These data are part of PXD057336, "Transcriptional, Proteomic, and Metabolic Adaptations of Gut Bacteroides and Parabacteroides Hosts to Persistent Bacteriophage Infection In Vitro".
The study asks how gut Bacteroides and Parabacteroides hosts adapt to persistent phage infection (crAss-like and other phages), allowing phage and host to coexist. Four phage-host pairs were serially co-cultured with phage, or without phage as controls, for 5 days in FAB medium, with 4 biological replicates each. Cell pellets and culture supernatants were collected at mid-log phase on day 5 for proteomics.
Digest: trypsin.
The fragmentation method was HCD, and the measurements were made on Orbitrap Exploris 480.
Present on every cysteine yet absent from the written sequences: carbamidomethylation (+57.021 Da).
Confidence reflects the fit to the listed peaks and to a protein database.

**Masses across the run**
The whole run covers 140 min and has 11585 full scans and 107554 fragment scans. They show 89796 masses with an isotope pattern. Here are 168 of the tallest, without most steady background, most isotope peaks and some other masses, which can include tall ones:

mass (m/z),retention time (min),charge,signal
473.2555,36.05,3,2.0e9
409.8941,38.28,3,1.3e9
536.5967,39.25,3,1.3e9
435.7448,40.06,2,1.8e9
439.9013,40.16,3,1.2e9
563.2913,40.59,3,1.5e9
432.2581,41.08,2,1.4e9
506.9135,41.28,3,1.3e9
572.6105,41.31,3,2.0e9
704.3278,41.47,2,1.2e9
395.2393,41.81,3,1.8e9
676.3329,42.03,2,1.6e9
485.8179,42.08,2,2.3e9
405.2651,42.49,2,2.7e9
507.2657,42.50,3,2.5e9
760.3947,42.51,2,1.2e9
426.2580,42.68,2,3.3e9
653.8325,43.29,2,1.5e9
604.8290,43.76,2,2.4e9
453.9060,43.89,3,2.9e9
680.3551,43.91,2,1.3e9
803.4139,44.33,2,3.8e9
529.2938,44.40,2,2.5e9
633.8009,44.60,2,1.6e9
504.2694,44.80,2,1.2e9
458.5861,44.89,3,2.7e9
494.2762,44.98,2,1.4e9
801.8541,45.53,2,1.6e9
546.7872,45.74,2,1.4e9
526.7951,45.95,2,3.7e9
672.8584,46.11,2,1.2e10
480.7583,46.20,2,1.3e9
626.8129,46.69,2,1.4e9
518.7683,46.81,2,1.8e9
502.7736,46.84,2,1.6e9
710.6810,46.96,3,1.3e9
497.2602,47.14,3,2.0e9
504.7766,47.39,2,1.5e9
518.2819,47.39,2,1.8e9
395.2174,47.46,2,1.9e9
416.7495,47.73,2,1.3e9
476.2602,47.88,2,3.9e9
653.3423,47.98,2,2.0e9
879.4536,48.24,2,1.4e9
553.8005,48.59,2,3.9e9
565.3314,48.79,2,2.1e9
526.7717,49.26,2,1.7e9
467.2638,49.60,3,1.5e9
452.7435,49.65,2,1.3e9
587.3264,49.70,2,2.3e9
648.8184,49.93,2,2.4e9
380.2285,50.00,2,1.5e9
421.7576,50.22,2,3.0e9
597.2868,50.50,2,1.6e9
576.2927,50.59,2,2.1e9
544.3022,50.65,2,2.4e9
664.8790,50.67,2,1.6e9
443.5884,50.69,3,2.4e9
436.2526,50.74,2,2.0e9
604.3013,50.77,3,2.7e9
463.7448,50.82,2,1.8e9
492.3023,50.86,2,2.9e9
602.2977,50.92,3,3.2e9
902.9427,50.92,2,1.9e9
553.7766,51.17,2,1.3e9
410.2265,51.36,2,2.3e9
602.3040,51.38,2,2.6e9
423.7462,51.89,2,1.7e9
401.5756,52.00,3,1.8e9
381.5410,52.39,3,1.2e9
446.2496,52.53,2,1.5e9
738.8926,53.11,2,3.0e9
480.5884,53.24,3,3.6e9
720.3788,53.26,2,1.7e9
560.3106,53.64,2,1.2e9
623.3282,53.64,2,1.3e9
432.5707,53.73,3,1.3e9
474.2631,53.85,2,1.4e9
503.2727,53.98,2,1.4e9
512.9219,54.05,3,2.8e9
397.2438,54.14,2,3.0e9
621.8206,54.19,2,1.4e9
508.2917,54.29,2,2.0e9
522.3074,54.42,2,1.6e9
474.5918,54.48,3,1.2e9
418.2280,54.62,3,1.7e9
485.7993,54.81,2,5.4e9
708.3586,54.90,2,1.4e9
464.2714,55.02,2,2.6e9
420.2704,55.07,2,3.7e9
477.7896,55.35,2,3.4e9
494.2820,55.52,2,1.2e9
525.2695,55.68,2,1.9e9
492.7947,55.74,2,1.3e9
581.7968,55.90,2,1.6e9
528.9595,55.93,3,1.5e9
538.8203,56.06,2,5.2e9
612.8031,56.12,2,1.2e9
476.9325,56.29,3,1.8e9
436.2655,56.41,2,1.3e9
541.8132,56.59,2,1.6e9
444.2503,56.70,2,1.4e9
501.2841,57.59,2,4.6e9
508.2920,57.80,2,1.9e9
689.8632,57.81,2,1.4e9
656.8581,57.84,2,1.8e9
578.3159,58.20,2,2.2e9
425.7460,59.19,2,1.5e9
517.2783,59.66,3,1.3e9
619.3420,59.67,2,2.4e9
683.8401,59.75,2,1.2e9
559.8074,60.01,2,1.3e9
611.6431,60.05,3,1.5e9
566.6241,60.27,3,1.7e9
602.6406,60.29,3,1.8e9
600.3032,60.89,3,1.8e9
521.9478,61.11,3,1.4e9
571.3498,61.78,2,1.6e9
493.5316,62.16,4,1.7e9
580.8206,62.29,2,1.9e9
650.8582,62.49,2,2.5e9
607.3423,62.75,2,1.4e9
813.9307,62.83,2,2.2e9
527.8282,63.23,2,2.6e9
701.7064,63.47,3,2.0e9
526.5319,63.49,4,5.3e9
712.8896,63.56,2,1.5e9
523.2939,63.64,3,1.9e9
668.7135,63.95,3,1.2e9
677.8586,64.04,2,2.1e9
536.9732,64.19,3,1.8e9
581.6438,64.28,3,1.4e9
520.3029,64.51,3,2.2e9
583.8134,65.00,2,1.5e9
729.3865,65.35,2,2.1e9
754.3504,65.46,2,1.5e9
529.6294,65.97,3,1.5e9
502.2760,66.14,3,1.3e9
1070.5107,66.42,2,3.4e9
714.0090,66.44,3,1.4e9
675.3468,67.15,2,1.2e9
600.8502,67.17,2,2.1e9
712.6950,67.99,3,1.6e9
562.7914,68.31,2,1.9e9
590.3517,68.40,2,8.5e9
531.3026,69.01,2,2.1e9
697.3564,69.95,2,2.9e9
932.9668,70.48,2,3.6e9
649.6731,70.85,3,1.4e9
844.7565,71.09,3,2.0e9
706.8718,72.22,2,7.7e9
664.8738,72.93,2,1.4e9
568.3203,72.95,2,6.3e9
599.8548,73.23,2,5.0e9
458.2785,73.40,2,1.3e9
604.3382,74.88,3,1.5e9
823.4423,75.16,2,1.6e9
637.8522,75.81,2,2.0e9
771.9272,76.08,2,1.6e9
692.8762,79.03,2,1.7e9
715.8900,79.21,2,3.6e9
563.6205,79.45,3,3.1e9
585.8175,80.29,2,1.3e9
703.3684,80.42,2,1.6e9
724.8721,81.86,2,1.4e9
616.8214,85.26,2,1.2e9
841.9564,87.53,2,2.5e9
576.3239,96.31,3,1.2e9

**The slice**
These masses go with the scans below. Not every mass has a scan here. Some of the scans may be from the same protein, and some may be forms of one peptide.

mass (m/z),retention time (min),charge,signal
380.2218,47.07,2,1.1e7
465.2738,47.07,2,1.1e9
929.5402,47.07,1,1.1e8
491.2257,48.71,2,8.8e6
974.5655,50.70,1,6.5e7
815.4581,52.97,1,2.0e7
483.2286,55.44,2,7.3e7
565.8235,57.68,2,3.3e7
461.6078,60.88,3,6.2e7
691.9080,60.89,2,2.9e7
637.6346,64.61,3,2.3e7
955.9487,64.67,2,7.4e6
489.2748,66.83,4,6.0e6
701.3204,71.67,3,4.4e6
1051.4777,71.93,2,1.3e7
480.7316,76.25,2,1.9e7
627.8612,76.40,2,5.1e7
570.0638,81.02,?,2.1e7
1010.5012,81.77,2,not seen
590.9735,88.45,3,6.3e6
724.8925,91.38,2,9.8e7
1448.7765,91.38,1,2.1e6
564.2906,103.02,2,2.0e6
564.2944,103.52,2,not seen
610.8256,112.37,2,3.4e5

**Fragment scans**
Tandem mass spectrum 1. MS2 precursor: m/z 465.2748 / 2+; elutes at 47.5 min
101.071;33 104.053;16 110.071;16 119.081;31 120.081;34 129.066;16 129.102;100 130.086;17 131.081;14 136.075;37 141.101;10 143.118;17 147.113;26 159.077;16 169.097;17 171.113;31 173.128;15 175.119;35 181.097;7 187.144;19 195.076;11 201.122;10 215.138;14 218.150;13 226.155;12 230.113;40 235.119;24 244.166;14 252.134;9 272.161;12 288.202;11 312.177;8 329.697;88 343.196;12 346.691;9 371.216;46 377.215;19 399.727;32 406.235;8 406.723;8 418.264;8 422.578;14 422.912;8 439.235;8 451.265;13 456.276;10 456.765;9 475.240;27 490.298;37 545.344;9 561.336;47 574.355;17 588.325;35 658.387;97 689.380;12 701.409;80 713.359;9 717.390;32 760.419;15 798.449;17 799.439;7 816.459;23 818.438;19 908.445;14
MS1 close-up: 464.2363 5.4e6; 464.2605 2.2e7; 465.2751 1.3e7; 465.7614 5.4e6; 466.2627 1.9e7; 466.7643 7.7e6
Sequence: LGTPAITTR
Estimated confidence: 0.99
Assigned peaks: y6 = 658.387 | y6++ = 329.697 | y5 = 561.336 | y7-H2O++ = 371.216 | y4 = 490.298 | y1 = 175.119 | y8-H2O++ = 399.727 | b2 = 171.113 | y8 = 816.459 | y3 = 377.215 | y8-H2O = 798.449 | a2 = 143.118 | a3 = 244.166 | b3 = 272.161 | precursor-NH3++ = 456.765

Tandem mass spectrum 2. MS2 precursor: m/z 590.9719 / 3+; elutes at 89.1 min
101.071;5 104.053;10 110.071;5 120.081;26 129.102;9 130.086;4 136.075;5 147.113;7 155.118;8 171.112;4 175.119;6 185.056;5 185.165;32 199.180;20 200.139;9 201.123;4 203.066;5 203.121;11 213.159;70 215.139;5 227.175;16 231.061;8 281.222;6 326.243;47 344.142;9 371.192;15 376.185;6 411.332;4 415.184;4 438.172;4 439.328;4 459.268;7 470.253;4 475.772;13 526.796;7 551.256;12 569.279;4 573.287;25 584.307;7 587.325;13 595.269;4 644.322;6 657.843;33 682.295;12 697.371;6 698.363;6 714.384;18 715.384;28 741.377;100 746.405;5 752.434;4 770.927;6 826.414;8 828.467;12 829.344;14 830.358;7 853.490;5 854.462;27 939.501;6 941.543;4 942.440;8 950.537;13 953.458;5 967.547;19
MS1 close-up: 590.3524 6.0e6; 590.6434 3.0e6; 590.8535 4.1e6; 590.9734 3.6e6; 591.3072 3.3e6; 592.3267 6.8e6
Sequence: DDLIFDIIEKEHQR
Estimated confidence: 0.50
Alternatives: DDIIFDIIEKEHQR (0.50)
Assigned peaks for the first candidate: y10++ = 657.843 | Imm-F = 120.081 | y11++ = 714.384 | b3 = 344.142 | b2 = 231.061 | y6 = 826.414 | y9++ = 584.307 | y8++ = 526.796 | y7 = 939.501 | y12++ = 770.927 | y1 = 175.119 | y5 = 697.371 | Imm-H = 110.071 | Imm-Q = 101.071 | a2 = 203.066 | y7++ = 470.253 | y4 = 569.279
Looks chimeric with: VLILPAPAEEK (2+, m/z 590.35): y1 = 147.113 | b2 = 213.159 | b3 = 326.243 | b4 = 439.328 | y5 = 573.287 | y6 = 644.322 | y7 = 741.377 | y8 = 854.462 | y9 = 967.547

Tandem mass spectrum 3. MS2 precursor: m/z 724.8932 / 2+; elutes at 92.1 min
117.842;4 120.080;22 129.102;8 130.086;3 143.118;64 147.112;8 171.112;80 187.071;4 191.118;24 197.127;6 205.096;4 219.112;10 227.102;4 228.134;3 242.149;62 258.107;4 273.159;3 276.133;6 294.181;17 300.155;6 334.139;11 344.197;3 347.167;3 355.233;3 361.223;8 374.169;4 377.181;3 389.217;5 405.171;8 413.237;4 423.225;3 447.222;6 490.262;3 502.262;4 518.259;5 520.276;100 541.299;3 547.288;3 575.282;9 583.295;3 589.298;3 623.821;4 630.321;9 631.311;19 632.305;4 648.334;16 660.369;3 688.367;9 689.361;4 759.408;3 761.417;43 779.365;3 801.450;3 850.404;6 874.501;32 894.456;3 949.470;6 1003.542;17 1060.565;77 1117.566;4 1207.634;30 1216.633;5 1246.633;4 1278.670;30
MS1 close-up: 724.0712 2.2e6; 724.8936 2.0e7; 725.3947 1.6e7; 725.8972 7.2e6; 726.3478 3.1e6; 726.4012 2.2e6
Sequence: AVAFGEILQPEFK
Estimated confidence: 0.99
Assigned peaks: y4 = 520.276 | b2 = 171.112 | y9 = 1060.565 | a2 = 143.118 | b3 = 242.149 | y6 = 761.417 | y7 = 874.501 | y10 = 1207.634 | y11 = 1278.670 | AF-CO internal = 191.118 | Imm-F = 120.080 | y5-NH3 = 631.311 | y8 = 1003.542 | y2 = 294.181 | y5 = 648.334 | FGE internal = 334.139 | AF internal = 219.112 | b6 = 575.282 | y5-H2O = 630.321 | b7 = 688.367 | y1-H2O = 129.102 | a4 = 361.223 | y1 = 147.112 | GEI internal = 300.155 | FGEI internal = 447.222 | AFG internal = 276.133 | b4 = 389.217 | FG internal = 205.096 | PE internal = 227.102 | PEF internal = 374.169 | GE internal = 187.071 | y4-H2O = 502.262 | GEIL internal = 413.237 | b8 = 801.450 | a6 = 547.288 | a7 = 660.369 | y1-NH3 = 130.086 | ILQ internal = 355.233 | y3 = 423.225

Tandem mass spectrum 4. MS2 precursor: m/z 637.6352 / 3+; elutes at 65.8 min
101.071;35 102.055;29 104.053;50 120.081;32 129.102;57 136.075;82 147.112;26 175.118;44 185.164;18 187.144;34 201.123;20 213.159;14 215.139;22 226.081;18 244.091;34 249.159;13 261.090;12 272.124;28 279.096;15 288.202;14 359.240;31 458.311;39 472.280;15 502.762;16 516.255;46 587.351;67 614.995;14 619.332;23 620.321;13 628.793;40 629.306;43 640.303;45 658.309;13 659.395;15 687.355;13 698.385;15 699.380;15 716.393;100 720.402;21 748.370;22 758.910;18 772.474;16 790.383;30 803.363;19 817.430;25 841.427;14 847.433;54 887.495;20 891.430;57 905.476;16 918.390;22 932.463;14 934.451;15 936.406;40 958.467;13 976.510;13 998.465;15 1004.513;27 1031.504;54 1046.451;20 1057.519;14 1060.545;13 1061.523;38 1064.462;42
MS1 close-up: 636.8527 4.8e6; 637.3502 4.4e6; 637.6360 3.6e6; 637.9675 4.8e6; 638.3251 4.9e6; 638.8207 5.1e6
Sequence: ETGRVDYDQMEEVALR
Estimated confidence: 0.99
Assigned peaks: y6 = 716.393 | Imm-Y = 136.075 | y5 = 587.351 | y15++ = 891.430 | y7 = 847.433 | Imm-M = 104.053 | b6-H2O = 640.303 | y1 = 175.118 | b9 = 1064.462 | b8 = 936.406 | y4 = 458.311 | Imm-Q = 101.071 | y3 = 359.240 | a1 = 102.055 | b8-H2O = 918.390 | b9-H2O = 1046.451 | b7-H2O = 803.363 | y6-H2O = 698.385 | DY internal = 279.096 | y2 = 288.202 | b6 = 658.309 | y8-NH3 = 958.467 | ME internal = 261.090
Looks chimeric with: QDPWETIEEK (2+, m/z 637.80): y1 = 147.112 | b2 = 244.091 | y5 = 619.332 | y6 = 748.370 | y7 = 934.451 | y8 = 1031.504

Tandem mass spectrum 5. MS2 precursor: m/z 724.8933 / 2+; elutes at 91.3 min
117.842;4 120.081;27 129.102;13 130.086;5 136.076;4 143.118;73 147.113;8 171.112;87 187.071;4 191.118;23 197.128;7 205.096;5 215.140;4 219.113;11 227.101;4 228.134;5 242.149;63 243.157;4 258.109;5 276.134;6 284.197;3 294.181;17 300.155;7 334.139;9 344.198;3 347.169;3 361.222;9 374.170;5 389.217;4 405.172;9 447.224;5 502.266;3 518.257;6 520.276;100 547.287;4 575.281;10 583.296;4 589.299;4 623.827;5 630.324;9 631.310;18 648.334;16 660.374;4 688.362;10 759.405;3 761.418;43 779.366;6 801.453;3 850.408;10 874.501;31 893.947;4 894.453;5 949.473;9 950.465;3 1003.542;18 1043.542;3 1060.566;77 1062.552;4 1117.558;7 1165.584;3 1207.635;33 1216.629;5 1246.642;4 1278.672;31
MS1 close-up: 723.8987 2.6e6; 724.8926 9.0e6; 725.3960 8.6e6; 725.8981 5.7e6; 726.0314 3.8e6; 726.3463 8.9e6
Same precursor as scan 3. Shared peaks include scan 3's y4, y5, y6, y7, y8, y9, y10 and y11.
Sequence: AVAFGEILQPEFK
Estimated confidence: 0.99
Assigned peaks: y4 = 520.276 | b2 = 171.112 | y9 = 1060.566 | a2 = 143.118 | b3 = 242.149 | y6 = 761.418 | y10 = 1207.635 | y7 = 874.501 | y11 = 1278.672 | Imm-F = 120.081 | AF-CO internal = 191.118 | y5-NH3 = 631.310 | y8 = 1003.542 | y2 = 294.181 | y5 = 648.334 | y1-H2O = 129.102 | AF internal = 219.113 | b7 = 688.362 | b6 = 575.281 | y5-H2O = 630.324 | FGE internal = 334.139 | a4 = 361.222 | y1 = 147.113 | GEI internal = 300.155 | AFG internal = 276.134 | FG internal = 205.096 | y1-NH3 = 130.086 | PEF internal = 374.170 | FGEI internal = 447.224 | b4 = 389.217 | GE internal = 187.071 | a6 = 547.287 | a7 = 660.374 | PE internal = 227.101 | y4-H2O = 502.266 | b8 = 801.453 | y9-NH3 = 1043.542

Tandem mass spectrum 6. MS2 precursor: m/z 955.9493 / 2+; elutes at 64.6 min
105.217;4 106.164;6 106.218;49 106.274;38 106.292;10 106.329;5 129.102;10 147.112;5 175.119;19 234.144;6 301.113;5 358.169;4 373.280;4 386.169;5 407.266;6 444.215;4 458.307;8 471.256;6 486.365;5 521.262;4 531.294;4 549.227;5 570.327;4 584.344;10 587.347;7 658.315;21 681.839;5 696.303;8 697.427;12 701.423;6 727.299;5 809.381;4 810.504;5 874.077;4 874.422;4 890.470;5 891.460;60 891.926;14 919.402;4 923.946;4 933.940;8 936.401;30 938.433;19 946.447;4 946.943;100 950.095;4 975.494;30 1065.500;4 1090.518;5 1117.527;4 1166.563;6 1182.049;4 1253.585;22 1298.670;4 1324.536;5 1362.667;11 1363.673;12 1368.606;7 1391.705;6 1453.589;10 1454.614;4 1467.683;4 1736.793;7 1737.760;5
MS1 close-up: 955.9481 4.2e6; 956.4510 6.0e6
Same neutral mass as scan 4, in a different charge state. Recurring here: scan 4's b6, b8, y1, y4 and y5.
Sequence: ETGRVDYDQMEEVALR
Estimated confidence: 0.99
Assigned peaks: precursor-H2O++ = 946.943 | y8 = 975.494 | b8 = 936.401 | y10 = 1253.585 | b6 = 658.315 | y1 = 175.119 | b12 = 1453.589 | y4 = 458.307 | y11 = 1368.606 | y5 = 587.347 | b15 = 1736.793 | b11 = 1324.536 | b12++ = 727.299 | y9 = 1090.518 | y5-NH3 = 570.327 | b4 = 444.215 | y12 = 1467.683

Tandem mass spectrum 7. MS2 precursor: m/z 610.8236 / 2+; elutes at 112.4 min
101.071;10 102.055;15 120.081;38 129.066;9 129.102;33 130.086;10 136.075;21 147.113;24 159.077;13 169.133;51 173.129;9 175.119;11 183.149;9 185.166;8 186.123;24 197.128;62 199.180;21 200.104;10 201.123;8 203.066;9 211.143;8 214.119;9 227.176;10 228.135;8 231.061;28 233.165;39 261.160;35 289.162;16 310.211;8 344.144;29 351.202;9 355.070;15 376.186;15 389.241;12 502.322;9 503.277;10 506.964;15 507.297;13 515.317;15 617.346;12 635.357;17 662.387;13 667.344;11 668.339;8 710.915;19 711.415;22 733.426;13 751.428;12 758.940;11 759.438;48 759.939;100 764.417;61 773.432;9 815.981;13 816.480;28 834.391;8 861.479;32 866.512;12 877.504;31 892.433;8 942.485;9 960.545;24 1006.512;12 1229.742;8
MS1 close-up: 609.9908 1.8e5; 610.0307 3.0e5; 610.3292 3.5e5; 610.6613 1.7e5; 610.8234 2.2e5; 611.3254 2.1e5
Sequence: DDLIFDIIEK
Estimated confidence: 0.50
Alternatives: DDIIFDIIEK (0.50)
Assigned peaks for the first candidate: y6 = 764.417 | Imm-F = 120.081 | y1-H2O = 129.102 | y7 = 877.504 | b3 = 344.144 | b2 = 231.061 | y1 = 147.113 | IFD internal = 376.186 | Imm-E = 102.055 | y3 = 389.241 | y5 = 617.346 | y1-NH3 = 130.086 | y4 = 502.322 | a2 = 203.066

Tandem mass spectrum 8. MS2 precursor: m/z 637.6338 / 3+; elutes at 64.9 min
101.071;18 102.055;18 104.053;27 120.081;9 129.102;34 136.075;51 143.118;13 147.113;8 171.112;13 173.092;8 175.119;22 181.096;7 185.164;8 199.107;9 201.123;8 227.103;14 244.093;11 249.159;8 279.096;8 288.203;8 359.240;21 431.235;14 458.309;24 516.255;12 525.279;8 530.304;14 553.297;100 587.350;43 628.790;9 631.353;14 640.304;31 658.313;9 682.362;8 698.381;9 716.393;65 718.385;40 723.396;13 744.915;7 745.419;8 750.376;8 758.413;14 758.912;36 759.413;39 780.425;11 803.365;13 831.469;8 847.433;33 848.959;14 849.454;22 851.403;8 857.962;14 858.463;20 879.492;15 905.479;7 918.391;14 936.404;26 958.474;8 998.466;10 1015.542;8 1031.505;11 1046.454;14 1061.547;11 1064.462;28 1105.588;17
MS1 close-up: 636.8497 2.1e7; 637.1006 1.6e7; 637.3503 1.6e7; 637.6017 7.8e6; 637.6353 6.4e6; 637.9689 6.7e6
Same precursor as scan 4. Shared peaks include scan 4's b9, y1, y2, y3, y4, y5, y6 and y7.
Sequence: ETGRVDYDQMEEVALR
Estimated confidence: 0.99
Assigned peaks: y6 = 716.393 | Imm-Y = 136.075 | y5 = 587.350 | y7 = 847.433 | b6-H2O = 640.304 | b9 = 1064.462 | Imm-M = 104.053 | b8 = 936.404 | y4 = 458.309 | y1 = 175.119 | y3 = 359.240 | Imm-Q = 101.071 | a1 = 102.055 | b9-H2O = 1046.454 | b8-H2O = 918.391 | VA-CO internal = 143.118 | b7-H2O = 803.365 | VA internal = 171.112 | DQ internal = 244.093 | y6-H2O = 698.381 | b6 = 658.313 | DY internal = 279.096 | y2 = 288.203 | b5-H2O = 525.279

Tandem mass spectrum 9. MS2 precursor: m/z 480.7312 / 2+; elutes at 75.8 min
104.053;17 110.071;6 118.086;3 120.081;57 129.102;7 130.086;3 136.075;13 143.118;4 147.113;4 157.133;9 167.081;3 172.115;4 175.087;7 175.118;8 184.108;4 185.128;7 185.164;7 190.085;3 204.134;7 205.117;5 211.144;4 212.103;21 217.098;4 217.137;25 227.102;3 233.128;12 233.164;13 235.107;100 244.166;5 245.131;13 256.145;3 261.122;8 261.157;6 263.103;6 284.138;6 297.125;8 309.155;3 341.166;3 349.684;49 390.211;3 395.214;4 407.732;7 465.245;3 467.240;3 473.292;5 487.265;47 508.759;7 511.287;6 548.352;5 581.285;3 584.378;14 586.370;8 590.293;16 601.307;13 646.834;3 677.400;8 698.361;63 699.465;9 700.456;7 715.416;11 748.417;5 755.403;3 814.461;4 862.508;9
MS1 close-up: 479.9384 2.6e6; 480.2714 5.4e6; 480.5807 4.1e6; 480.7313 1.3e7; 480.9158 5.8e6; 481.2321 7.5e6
Sequence: DFPNPWGK
Estimated confidence: 0.99
Assigned peaks: a2 = 235.107 | y6 = 698.361 | Imm-F = 120.081 | y6++ = 349.684 | y4 = 487.265 | PN internal = 212.103 | y5 = 601.307 | y1-H2O = 129.102 | y2 = 204.134 | b2 = 263.103 | PW internal = 284.138 | PN-CO internal = 184.108 | y1 = 147.113 | y3 = 390.211 | PW-CO internal = 256.145 | PNP internal = 309.155 | y1-NH3 = 130.086

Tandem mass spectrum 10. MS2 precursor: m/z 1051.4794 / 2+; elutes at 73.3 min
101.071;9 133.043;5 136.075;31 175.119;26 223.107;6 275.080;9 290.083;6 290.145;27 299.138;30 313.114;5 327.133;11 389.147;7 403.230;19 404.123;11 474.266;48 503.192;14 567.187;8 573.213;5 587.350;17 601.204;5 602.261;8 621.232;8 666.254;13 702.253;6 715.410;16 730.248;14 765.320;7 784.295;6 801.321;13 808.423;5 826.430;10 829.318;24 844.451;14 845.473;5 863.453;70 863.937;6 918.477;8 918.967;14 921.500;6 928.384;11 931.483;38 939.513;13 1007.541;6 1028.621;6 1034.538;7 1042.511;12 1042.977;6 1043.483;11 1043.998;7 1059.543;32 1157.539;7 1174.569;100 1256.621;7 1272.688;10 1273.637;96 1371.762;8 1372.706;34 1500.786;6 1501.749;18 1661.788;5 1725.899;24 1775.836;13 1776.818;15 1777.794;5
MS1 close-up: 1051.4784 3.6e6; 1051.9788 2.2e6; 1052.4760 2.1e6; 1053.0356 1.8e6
Sequence: YYGGCEVVDQSEQIAIDR
Estimated confidence: 0.99
Assigned peaks: y10 = 1174.569 | y11 = 1273.637 | y4 = 474.266 | y8 = 931.483 | y12 = 1372.706 | y9 = 1059.543 | Imm-Y = 136.075 | a2 = 299.138 | y2 = 290.145 | y1 = 175.119 | b7 = 829.318 | y3 = 403.230 | y13 = 1501.749 | y5 = 587.350 | y6 = 715.410 | b6 = 730.248 | y7 = 844.451 | y16 = 1775.836 | a7 = 801.321 | y9-NH3 = 1042.511 | b2 = 327.133 | GGCE internal = 404.123 | b8 = 928.384 | Imm-Q = 101.071 | GGC internal = 275.080 | CEV internal = 389.147 | y10-NH3 = 1157.539 | y11-NH3 = 1256.621 | a6 = 702.253 | CE internal = 290.083 | Imm-C(cam) = 133.043 | y14 = 1661.788 | b5 = 601.204 | a5 = 573.213

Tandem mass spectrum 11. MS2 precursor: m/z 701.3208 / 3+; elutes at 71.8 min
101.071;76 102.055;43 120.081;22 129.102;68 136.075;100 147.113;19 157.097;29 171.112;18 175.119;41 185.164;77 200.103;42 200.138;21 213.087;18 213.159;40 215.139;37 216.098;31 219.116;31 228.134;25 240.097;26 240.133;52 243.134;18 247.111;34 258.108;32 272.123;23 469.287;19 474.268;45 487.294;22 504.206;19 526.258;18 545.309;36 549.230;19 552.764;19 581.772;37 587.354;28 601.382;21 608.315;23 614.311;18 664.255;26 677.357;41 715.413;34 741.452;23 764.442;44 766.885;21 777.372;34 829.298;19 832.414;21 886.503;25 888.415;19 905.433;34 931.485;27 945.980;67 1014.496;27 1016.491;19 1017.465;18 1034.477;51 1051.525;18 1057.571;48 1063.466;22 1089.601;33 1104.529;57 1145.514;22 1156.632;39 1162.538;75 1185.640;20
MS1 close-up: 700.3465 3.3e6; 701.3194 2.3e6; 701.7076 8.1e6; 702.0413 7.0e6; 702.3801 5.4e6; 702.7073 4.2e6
The same neutral mass as scan 10, at another charge. The peaks in common include that scan's y1, y4, y5, y6 and y8.
Sequence: YYGGCEVVDQSEQIAIDR
Estimated confidence: 0.90
Assigned peaks: Imm-Y = 136.075 | Imm-Q = 101.071 | y4 = 474.268 | Imm-E = 102.055 | y1 = 175.119 | y6 = 715.413 | y5 = 587.354 | y8 = 931.485 | y16++ = 888.415

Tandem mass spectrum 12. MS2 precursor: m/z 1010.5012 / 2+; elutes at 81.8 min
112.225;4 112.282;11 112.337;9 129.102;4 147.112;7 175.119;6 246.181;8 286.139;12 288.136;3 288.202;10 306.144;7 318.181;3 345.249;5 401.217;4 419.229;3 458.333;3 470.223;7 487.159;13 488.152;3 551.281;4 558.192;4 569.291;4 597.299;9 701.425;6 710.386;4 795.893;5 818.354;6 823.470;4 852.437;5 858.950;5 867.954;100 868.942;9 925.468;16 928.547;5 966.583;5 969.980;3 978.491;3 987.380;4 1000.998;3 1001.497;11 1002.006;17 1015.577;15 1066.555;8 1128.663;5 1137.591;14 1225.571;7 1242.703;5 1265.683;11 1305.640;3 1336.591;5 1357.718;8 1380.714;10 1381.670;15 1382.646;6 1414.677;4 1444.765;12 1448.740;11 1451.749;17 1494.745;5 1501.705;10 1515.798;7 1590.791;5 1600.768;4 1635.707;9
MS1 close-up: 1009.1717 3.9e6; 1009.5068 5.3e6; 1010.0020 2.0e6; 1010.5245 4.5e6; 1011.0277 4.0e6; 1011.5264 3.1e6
Sequence: GFTIVSGGTDNHSMLVDLR at M+1
Estimated confidence: 0.85
Alternatives: other (0.15)
Assigned peaks: precursor-H2O++ 2nd isotope = 1002.006 | precursor-H2O++ isotope = 1001.497 | y2 = 288.202 | y14 = 1501.705 | b3 = 306.144 | y1 = 175.119 | b4-H2O = 401.217 | y13 = 1414.677 | y15 = 1600.768 | b4 = 419.229 | precursor-H2O++ = 1000.998 | b3-H2O = 288.136

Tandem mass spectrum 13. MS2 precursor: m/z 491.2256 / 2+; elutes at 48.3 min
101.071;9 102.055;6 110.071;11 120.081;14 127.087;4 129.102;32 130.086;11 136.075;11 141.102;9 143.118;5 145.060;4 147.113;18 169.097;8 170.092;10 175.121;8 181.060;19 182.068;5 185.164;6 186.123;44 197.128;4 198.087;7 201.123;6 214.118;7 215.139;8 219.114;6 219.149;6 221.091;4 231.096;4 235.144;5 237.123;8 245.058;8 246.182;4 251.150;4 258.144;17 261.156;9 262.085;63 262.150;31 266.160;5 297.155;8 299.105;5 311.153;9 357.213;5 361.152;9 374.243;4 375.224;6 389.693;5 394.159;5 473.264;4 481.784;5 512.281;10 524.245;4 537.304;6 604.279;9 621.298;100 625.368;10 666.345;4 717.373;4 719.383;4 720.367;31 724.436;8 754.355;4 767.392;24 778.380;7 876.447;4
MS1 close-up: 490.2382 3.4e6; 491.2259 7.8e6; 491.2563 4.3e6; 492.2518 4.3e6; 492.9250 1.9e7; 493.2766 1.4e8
Sequence: NM(+15.99)VPFDSR
Estimated confidence: 0.99
Assigned peaks: y5 = 621.298 | b2 = 262.085 | y6 = 720.367 | y2 = 262.150 | Imm-F = 120.081 | b3 = 361.152 | y5++ = 311.153 | b3-CH4SO = 297.155 | y1 = 175.121 | b2-NH3 = 245.058 | b2-CH4SO = 198.087 | y4 = 524.245
Looks chimeric with: SGLVIHKLD (2+, m/z 491.29): b2 = 145.060 | b3 = 258.144 | b4 = 357.213 | y3 = 375.224 | y4 = 512.281 | y5 = 625.368 | y6 = 724.436

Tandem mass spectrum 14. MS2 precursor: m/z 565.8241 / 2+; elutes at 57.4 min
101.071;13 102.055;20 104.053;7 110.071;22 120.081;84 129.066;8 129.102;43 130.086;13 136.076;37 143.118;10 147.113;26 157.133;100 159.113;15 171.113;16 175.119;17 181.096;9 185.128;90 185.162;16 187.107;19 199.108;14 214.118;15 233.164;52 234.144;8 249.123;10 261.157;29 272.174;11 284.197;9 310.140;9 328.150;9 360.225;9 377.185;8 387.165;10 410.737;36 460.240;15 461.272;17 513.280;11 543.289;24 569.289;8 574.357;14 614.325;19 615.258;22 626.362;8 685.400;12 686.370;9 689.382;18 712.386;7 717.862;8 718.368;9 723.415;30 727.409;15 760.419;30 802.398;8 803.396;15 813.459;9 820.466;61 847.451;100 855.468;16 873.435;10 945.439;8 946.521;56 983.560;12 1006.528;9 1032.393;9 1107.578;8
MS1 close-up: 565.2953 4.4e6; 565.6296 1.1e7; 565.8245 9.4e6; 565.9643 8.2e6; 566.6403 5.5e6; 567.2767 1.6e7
Sequence: ALVSADITVNK
Estimated confidence: 0.99
Assigned peaks: a2 = 157.133 | y8 = 847.451 | b2 = 185.128 | y9 = 946.521 | y1-H2O = 129.102 | y7 = 760.419 | y2 = 261.157 | y1 = 147.113 | y6 = 689.382 | y4 = 461.272 | y5 = 574.357 | y1-NH3 = 130.086 | b3 = 284.197 | y3 = 360.225
Looks chimeric with: FLPTETGEPPLGHATK (3+, m/z 565.63): y5 = 513.280 | y6 = 626.362 | y7 = 723.415 | y8 = 820.466 | y10 = 1006.528 | y11 = 1107.578

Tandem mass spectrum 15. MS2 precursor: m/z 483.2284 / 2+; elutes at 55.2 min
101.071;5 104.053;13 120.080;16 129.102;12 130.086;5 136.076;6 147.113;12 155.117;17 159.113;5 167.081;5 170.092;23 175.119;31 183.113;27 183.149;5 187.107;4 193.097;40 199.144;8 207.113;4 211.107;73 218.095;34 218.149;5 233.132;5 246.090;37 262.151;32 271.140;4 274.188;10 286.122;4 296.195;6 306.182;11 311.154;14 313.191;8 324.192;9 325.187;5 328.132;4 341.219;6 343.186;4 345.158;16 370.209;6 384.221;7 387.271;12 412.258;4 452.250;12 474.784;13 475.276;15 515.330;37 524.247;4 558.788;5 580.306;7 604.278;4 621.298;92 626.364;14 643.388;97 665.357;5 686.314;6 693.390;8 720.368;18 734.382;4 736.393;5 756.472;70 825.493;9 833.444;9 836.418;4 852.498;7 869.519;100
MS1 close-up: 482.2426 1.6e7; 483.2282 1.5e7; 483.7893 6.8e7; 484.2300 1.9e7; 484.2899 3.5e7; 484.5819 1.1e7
Against scan 13, this peptide measures about 15.99 Da lighter. Recurring here: that scan's y1, y2, y4, y5, y5++ and y6. Moved by the same mass: scan 13's b2 to 246.090, b3 to 345.158.
Sequence: NMVPFDSR
Estimated confidence: 0.99
Assigned peaks: y5 = 621.298 | b2 = 246.090 | a2 = 218.095 | y2 = 262.151 | y1 = 175.119 | y6 = 720.368 | Imm-F = 120.080 | b3 = 345.158 | y5++ = 311.154 | Imm-M = 104.053 | y5-NH3 = 604.278 | y4 = 524.247 | b3-NH3 = 328.132

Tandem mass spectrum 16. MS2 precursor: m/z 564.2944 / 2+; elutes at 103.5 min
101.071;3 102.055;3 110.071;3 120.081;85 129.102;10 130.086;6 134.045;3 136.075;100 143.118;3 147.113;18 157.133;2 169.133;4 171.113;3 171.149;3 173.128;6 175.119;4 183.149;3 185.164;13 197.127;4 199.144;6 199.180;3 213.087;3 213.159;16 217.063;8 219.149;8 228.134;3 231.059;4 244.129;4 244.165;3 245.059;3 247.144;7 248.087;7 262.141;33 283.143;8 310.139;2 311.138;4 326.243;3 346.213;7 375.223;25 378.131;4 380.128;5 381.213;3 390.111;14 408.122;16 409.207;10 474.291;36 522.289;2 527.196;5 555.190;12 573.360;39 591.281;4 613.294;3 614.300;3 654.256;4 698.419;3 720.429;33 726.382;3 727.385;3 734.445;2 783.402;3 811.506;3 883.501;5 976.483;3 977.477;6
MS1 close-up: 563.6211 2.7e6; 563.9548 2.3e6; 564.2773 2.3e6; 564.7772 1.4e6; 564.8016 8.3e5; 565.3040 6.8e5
Sequence: M(+15.99)PYFVVIDK
Estimated confidence: 0.99
Assigned peaks: Imm-Y = 136.075 | Imm-F = 120.081 | y5 = 573.360 | y4 = 474.291 | y6 = 720.429 | y2 = 262.141 | y3 = 375.223 | y1 = 147.113 | VI internal = 213.159 | VI-CO internal = 185.164 | y1-H2O = 129.102 | FV-CO internal = 219.149 | YF-CO internal = 283.143 | FVV internal = 346.213 | FV internal = 247.144 | VV internal = 199.144 | y1-NH3 = 130.086 | YF internal = 311.138 | y2-H2O = 244.129 | VV-CO internal = 171.149

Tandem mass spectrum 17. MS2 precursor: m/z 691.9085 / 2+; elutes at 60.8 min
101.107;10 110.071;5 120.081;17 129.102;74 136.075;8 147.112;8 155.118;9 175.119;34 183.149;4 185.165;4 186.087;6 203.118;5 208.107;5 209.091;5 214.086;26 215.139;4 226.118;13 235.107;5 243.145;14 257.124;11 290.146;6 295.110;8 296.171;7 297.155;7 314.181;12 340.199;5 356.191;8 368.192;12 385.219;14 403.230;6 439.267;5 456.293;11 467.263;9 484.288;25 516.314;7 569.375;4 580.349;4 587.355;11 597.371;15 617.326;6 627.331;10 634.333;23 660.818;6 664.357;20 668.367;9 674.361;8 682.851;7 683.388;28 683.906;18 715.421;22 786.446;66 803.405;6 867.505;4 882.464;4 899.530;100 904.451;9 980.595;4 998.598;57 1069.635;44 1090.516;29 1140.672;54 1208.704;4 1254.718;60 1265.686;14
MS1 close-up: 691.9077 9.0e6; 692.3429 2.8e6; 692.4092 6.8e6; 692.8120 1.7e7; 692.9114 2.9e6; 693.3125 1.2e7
Sequence: KNAAVLAQALIDR
Estimated confidence: 0.99
Assigned peaks: y8 = 899.530 | y7 = 786.446 | y12 = 1254.718 | y9 = 998.598 | y11 = 1140.672 | y10 = 1069.635 | y1 = 175.119 | b5 = 484.288 | b6 = 597.371 | b2 = 243.145 | b4 = 385.219 | b2-NH3 = 226.118 | b4-NH3 = 368.192 | b3 = 314.181 | NAA internal = 257.124 | y5 = 587.355 | a5 = 456.293 | a1 = 101.107 | b5-NH3 = 467.263 | NAAV internal = 356.191 | y4 = 516.314 | b3-H2O = 296.171 | b3-NH3 = 297.155 | y2 = 290.146 | NA internal = 186.087 | y3 = 403.230 | a6 = 569.375 | b9 = 867.505 | b12 = 1208.704 | b10 = 980.595 | b6-NH3 = 580.349
Looks chimeric with: FM(+15.99)GETWDQVQK (2+, m/z 692.81): y1 = 147.112 | b2 = 295.110 | y5 = 617.326 | y6 = 803.405 | y7 = 904.451 | y9 = 1090.516

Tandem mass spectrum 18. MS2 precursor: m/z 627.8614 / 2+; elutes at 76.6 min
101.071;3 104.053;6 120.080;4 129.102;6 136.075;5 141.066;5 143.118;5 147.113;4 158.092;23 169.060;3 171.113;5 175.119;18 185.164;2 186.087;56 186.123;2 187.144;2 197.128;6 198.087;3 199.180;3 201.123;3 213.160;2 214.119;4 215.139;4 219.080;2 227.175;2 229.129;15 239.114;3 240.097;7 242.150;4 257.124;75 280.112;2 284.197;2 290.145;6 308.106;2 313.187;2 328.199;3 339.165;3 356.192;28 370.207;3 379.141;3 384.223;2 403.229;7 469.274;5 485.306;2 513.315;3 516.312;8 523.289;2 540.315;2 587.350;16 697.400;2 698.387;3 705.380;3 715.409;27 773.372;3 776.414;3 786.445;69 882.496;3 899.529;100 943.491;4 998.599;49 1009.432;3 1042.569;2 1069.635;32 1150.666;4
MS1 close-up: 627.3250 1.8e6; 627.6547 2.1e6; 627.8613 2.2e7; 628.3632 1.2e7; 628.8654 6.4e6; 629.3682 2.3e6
Against scan 17, this peptide measures about 128.09 Da lighter. Shared peaks include that scan's y2, y3, y4, y5, y7, y8, y9 and y10. Shifted by that mass: that scan's b3 to 186.087 (b2 here), b4 to 257.124 (b3 here), b5 to 356.192 (b4 here), b6 to 469.274 (b5 here).
Sequence: NAAVLAQALIDR
Estimated confidence: 0.99
Assigned peaks: y8 = 899.529 | b3 = 257.124 | y7 = 786.445 | b2 = 186.087 | y9 = 998.599 | y10 = 1069.635 | b4 = 356.192 | y6 = 715.409 | a2 = 158.092 | y1 = 175.119 | y5 = 587.350 | a3 = 229.129 | y4 = 516.312 | b3-NH3 = 240.097 | y3 = 403.229 | y2 = 290.145 | AV internal = 171.113 | AV-CO internal = 143.118 | b5 = 469.274 | AAV internal = 242.150 | y6-NH3 = 698.387 | LI-CO internal = 199.180 | a4 = 328.199 | b3-H2O = 239.114 | b4-NH3 = 339.165 | b2-NH3 = 169.060 | Imm-Q = 101.071 | y8-NH3 = 882.496 | VL internal = 213.160 | LAQ internal = 313.187 | VL-CO internal = 185.164 | AVL internal = 284.197 | LI internal = 227.175 | b6 = 540.315 | LAQA internal = 384.223 | b6-NH3 = 523.289 | y6-H2O = 697.400

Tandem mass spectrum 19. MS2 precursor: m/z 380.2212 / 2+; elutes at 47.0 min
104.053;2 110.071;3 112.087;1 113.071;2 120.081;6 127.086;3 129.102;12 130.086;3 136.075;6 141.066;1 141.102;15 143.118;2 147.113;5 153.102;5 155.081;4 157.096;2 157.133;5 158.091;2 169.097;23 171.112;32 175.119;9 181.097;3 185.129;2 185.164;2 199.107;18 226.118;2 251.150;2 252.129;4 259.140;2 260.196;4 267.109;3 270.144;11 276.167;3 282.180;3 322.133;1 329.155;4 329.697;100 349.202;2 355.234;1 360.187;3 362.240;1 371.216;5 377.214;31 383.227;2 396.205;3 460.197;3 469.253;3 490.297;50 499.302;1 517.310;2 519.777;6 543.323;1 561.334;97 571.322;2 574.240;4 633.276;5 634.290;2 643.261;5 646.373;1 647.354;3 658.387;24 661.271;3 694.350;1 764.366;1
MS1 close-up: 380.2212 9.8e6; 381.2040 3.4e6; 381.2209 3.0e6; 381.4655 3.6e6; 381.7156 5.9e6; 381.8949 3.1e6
Compared with scan 1, the neutral mass is about 170.11 Da lighter. The two peak together, so the shorter may have broken off the longer in the ion source. The peaks in common include scan 1's y1, y3, y4, y5, y6 and y6++.
Sequence: TPAITTR
Estimated confidence: 0.99
Assigned peaks: y6++ = 329.697 | y5 = 561.334 | y4 = 490.297 | a2 = 171.112 | y3 = 377.214 | y6 = 658.387 | PA internal = 169.097 | b2 = 199.107 | PA-CO internal = 141.102 | b3 = 270.144 | y1 = 175.119 | precursor-H2O++ = 371.216 | AI-CO internal = 157.133 | y2 = 276.167 | PAI internal = 282.180 | y3-NH3 = 360.187 | b2-H2O = 181.097 | y2-NH3 = 259.140 | AI internal = 185.129 | b4 = 383.227 | y1-NH3 = 158.091 | a4 = 355.234 | Imm-R-NH3 = 112.087 | y5-H2O = 543.323

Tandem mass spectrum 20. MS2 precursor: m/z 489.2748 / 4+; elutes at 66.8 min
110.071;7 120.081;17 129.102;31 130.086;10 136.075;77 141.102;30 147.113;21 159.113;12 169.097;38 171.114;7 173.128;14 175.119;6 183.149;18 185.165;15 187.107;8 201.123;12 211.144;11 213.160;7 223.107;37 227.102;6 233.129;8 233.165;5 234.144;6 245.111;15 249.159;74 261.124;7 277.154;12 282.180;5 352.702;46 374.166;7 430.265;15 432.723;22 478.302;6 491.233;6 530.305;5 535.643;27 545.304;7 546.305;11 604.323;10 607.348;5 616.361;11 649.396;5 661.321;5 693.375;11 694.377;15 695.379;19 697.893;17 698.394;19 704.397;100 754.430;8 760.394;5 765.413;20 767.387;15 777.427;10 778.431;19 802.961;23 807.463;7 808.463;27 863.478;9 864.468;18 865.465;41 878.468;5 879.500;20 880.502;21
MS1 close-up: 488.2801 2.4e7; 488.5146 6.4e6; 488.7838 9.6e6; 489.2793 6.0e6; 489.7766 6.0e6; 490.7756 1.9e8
Sequence: no peptide assigned

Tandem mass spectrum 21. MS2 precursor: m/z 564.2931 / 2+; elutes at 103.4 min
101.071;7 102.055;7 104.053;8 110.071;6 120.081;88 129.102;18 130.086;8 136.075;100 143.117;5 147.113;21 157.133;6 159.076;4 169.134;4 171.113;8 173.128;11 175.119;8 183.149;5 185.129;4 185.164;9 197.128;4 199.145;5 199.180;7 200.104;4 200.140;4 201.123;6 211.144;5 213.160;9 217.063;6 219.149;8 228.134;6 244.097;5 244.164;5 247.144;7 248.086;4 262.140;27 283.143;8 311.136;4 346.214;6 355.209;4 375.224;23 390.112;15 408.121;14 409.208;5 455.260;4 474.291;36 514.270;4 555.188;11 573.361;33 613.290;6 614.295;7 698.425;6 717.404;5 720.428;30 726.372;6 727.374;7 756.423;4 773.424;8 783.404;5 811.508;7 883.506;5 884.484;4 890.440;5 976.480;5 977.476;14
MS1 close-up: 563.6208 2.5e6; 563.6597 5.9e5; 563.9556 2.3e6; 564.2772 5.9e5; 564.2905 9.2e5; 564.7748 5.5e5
Same precursor as scan 16 and at about the same time. The peaks in common include scan 16's y1, y2, y3, y4, y5 and y6.
Sequence: M(+15.99)PYFVVIDK
Estimated confidence: 0.99
Assigned peaks: Imm-Y = 136.075 | Imm-F = 120.081 | y4 = 474.291 | y5 = 573.361 | y6 = 720.428 | y2 = 262.140 | y3 = 375.224 | y1 = 147.113 | y1-H2O = 129.102 | VI-CO internal = 185.164 | VI internal = 213.160 | FV-CO internal = 219.149 | Imm-M = 104.053 | y1-NH3 = 130.086 | FV internal = 247.144 | FVV internal = 346.214 | VV internal = 199.145

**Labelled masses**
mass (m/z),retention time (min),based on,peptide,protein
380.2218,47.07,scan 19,TPAITTR,glyA
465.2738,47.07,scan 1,LGTPAITTR,glyA
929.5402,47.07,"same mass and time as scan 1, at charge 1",LGTPAITTR,glyA
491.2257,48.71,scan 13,NM(+15.99)VPFDSR,glyA
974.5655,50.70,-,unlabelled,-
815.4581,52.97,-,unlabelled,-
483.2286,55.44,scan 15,NMVPFDSR,glyA
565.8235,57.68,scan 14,ALVSADITVNK,glyA
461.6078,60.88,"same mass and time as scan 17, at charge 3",KNAAVLAQALIDR,a variant or close relative of glyA
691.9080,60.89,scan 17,KNAAVLAQALIDR,a variant or close relative of glyA
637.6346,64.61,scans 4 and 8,ETGRVDYDQMEEVALR,glyA
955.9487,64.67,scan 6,ETGRVDYDQMEEVALR,glyA
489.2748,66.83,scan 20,unlabelled,-
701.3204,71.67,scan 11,YYGGCEVVDQSEQIAIDR,glyA
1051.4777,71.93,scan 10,YYGGCEVVDQSEQIAIDR,glyA
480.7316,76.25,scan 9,DFPNPWGK,glyA
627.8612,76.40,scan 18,NAAVLAQALIDR,a variant or close relative of glyA
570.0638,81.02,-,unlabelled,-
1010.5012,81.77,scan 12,GFTIVSGGTDNHSMLVDLR at M+1,glyA
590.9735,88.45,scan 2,DDLIFDIIEKEHQR (I or L uncertain),glyA
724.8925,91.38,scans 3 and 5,AVAFGEILQPEFK,a variant or close relative of glyA
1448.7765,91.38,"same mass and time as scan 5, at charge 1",AVAFGEILQPEFK,a variant or close relative of glyA
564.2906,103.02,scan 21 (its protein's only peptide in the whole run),M(+15.99)PYFVVIDK,MBL fold metallo-hydrolase (A0A414HQV3) (rests on one peptide)
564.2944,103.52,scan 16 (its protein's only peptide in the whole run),M(+15.99)PYFVVIDK,MBL fold metallo-hydrolase (A0A414HQV3) (rests on one peptide)
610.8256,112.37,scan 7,DDLIFDIIEK (I or L uncertain),glyA

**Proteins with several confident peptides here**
- Scans 1, 2, 3, 4, 5, 6, 7, 8, 9, 10, 11, 12, 13, 14, 15, 17, 18 and 19: 13 peptides of Serine hydroxymethyltransferase (glyA, Q8A9S7, Bacteroides thetaiotaomicron) or of its close relatives.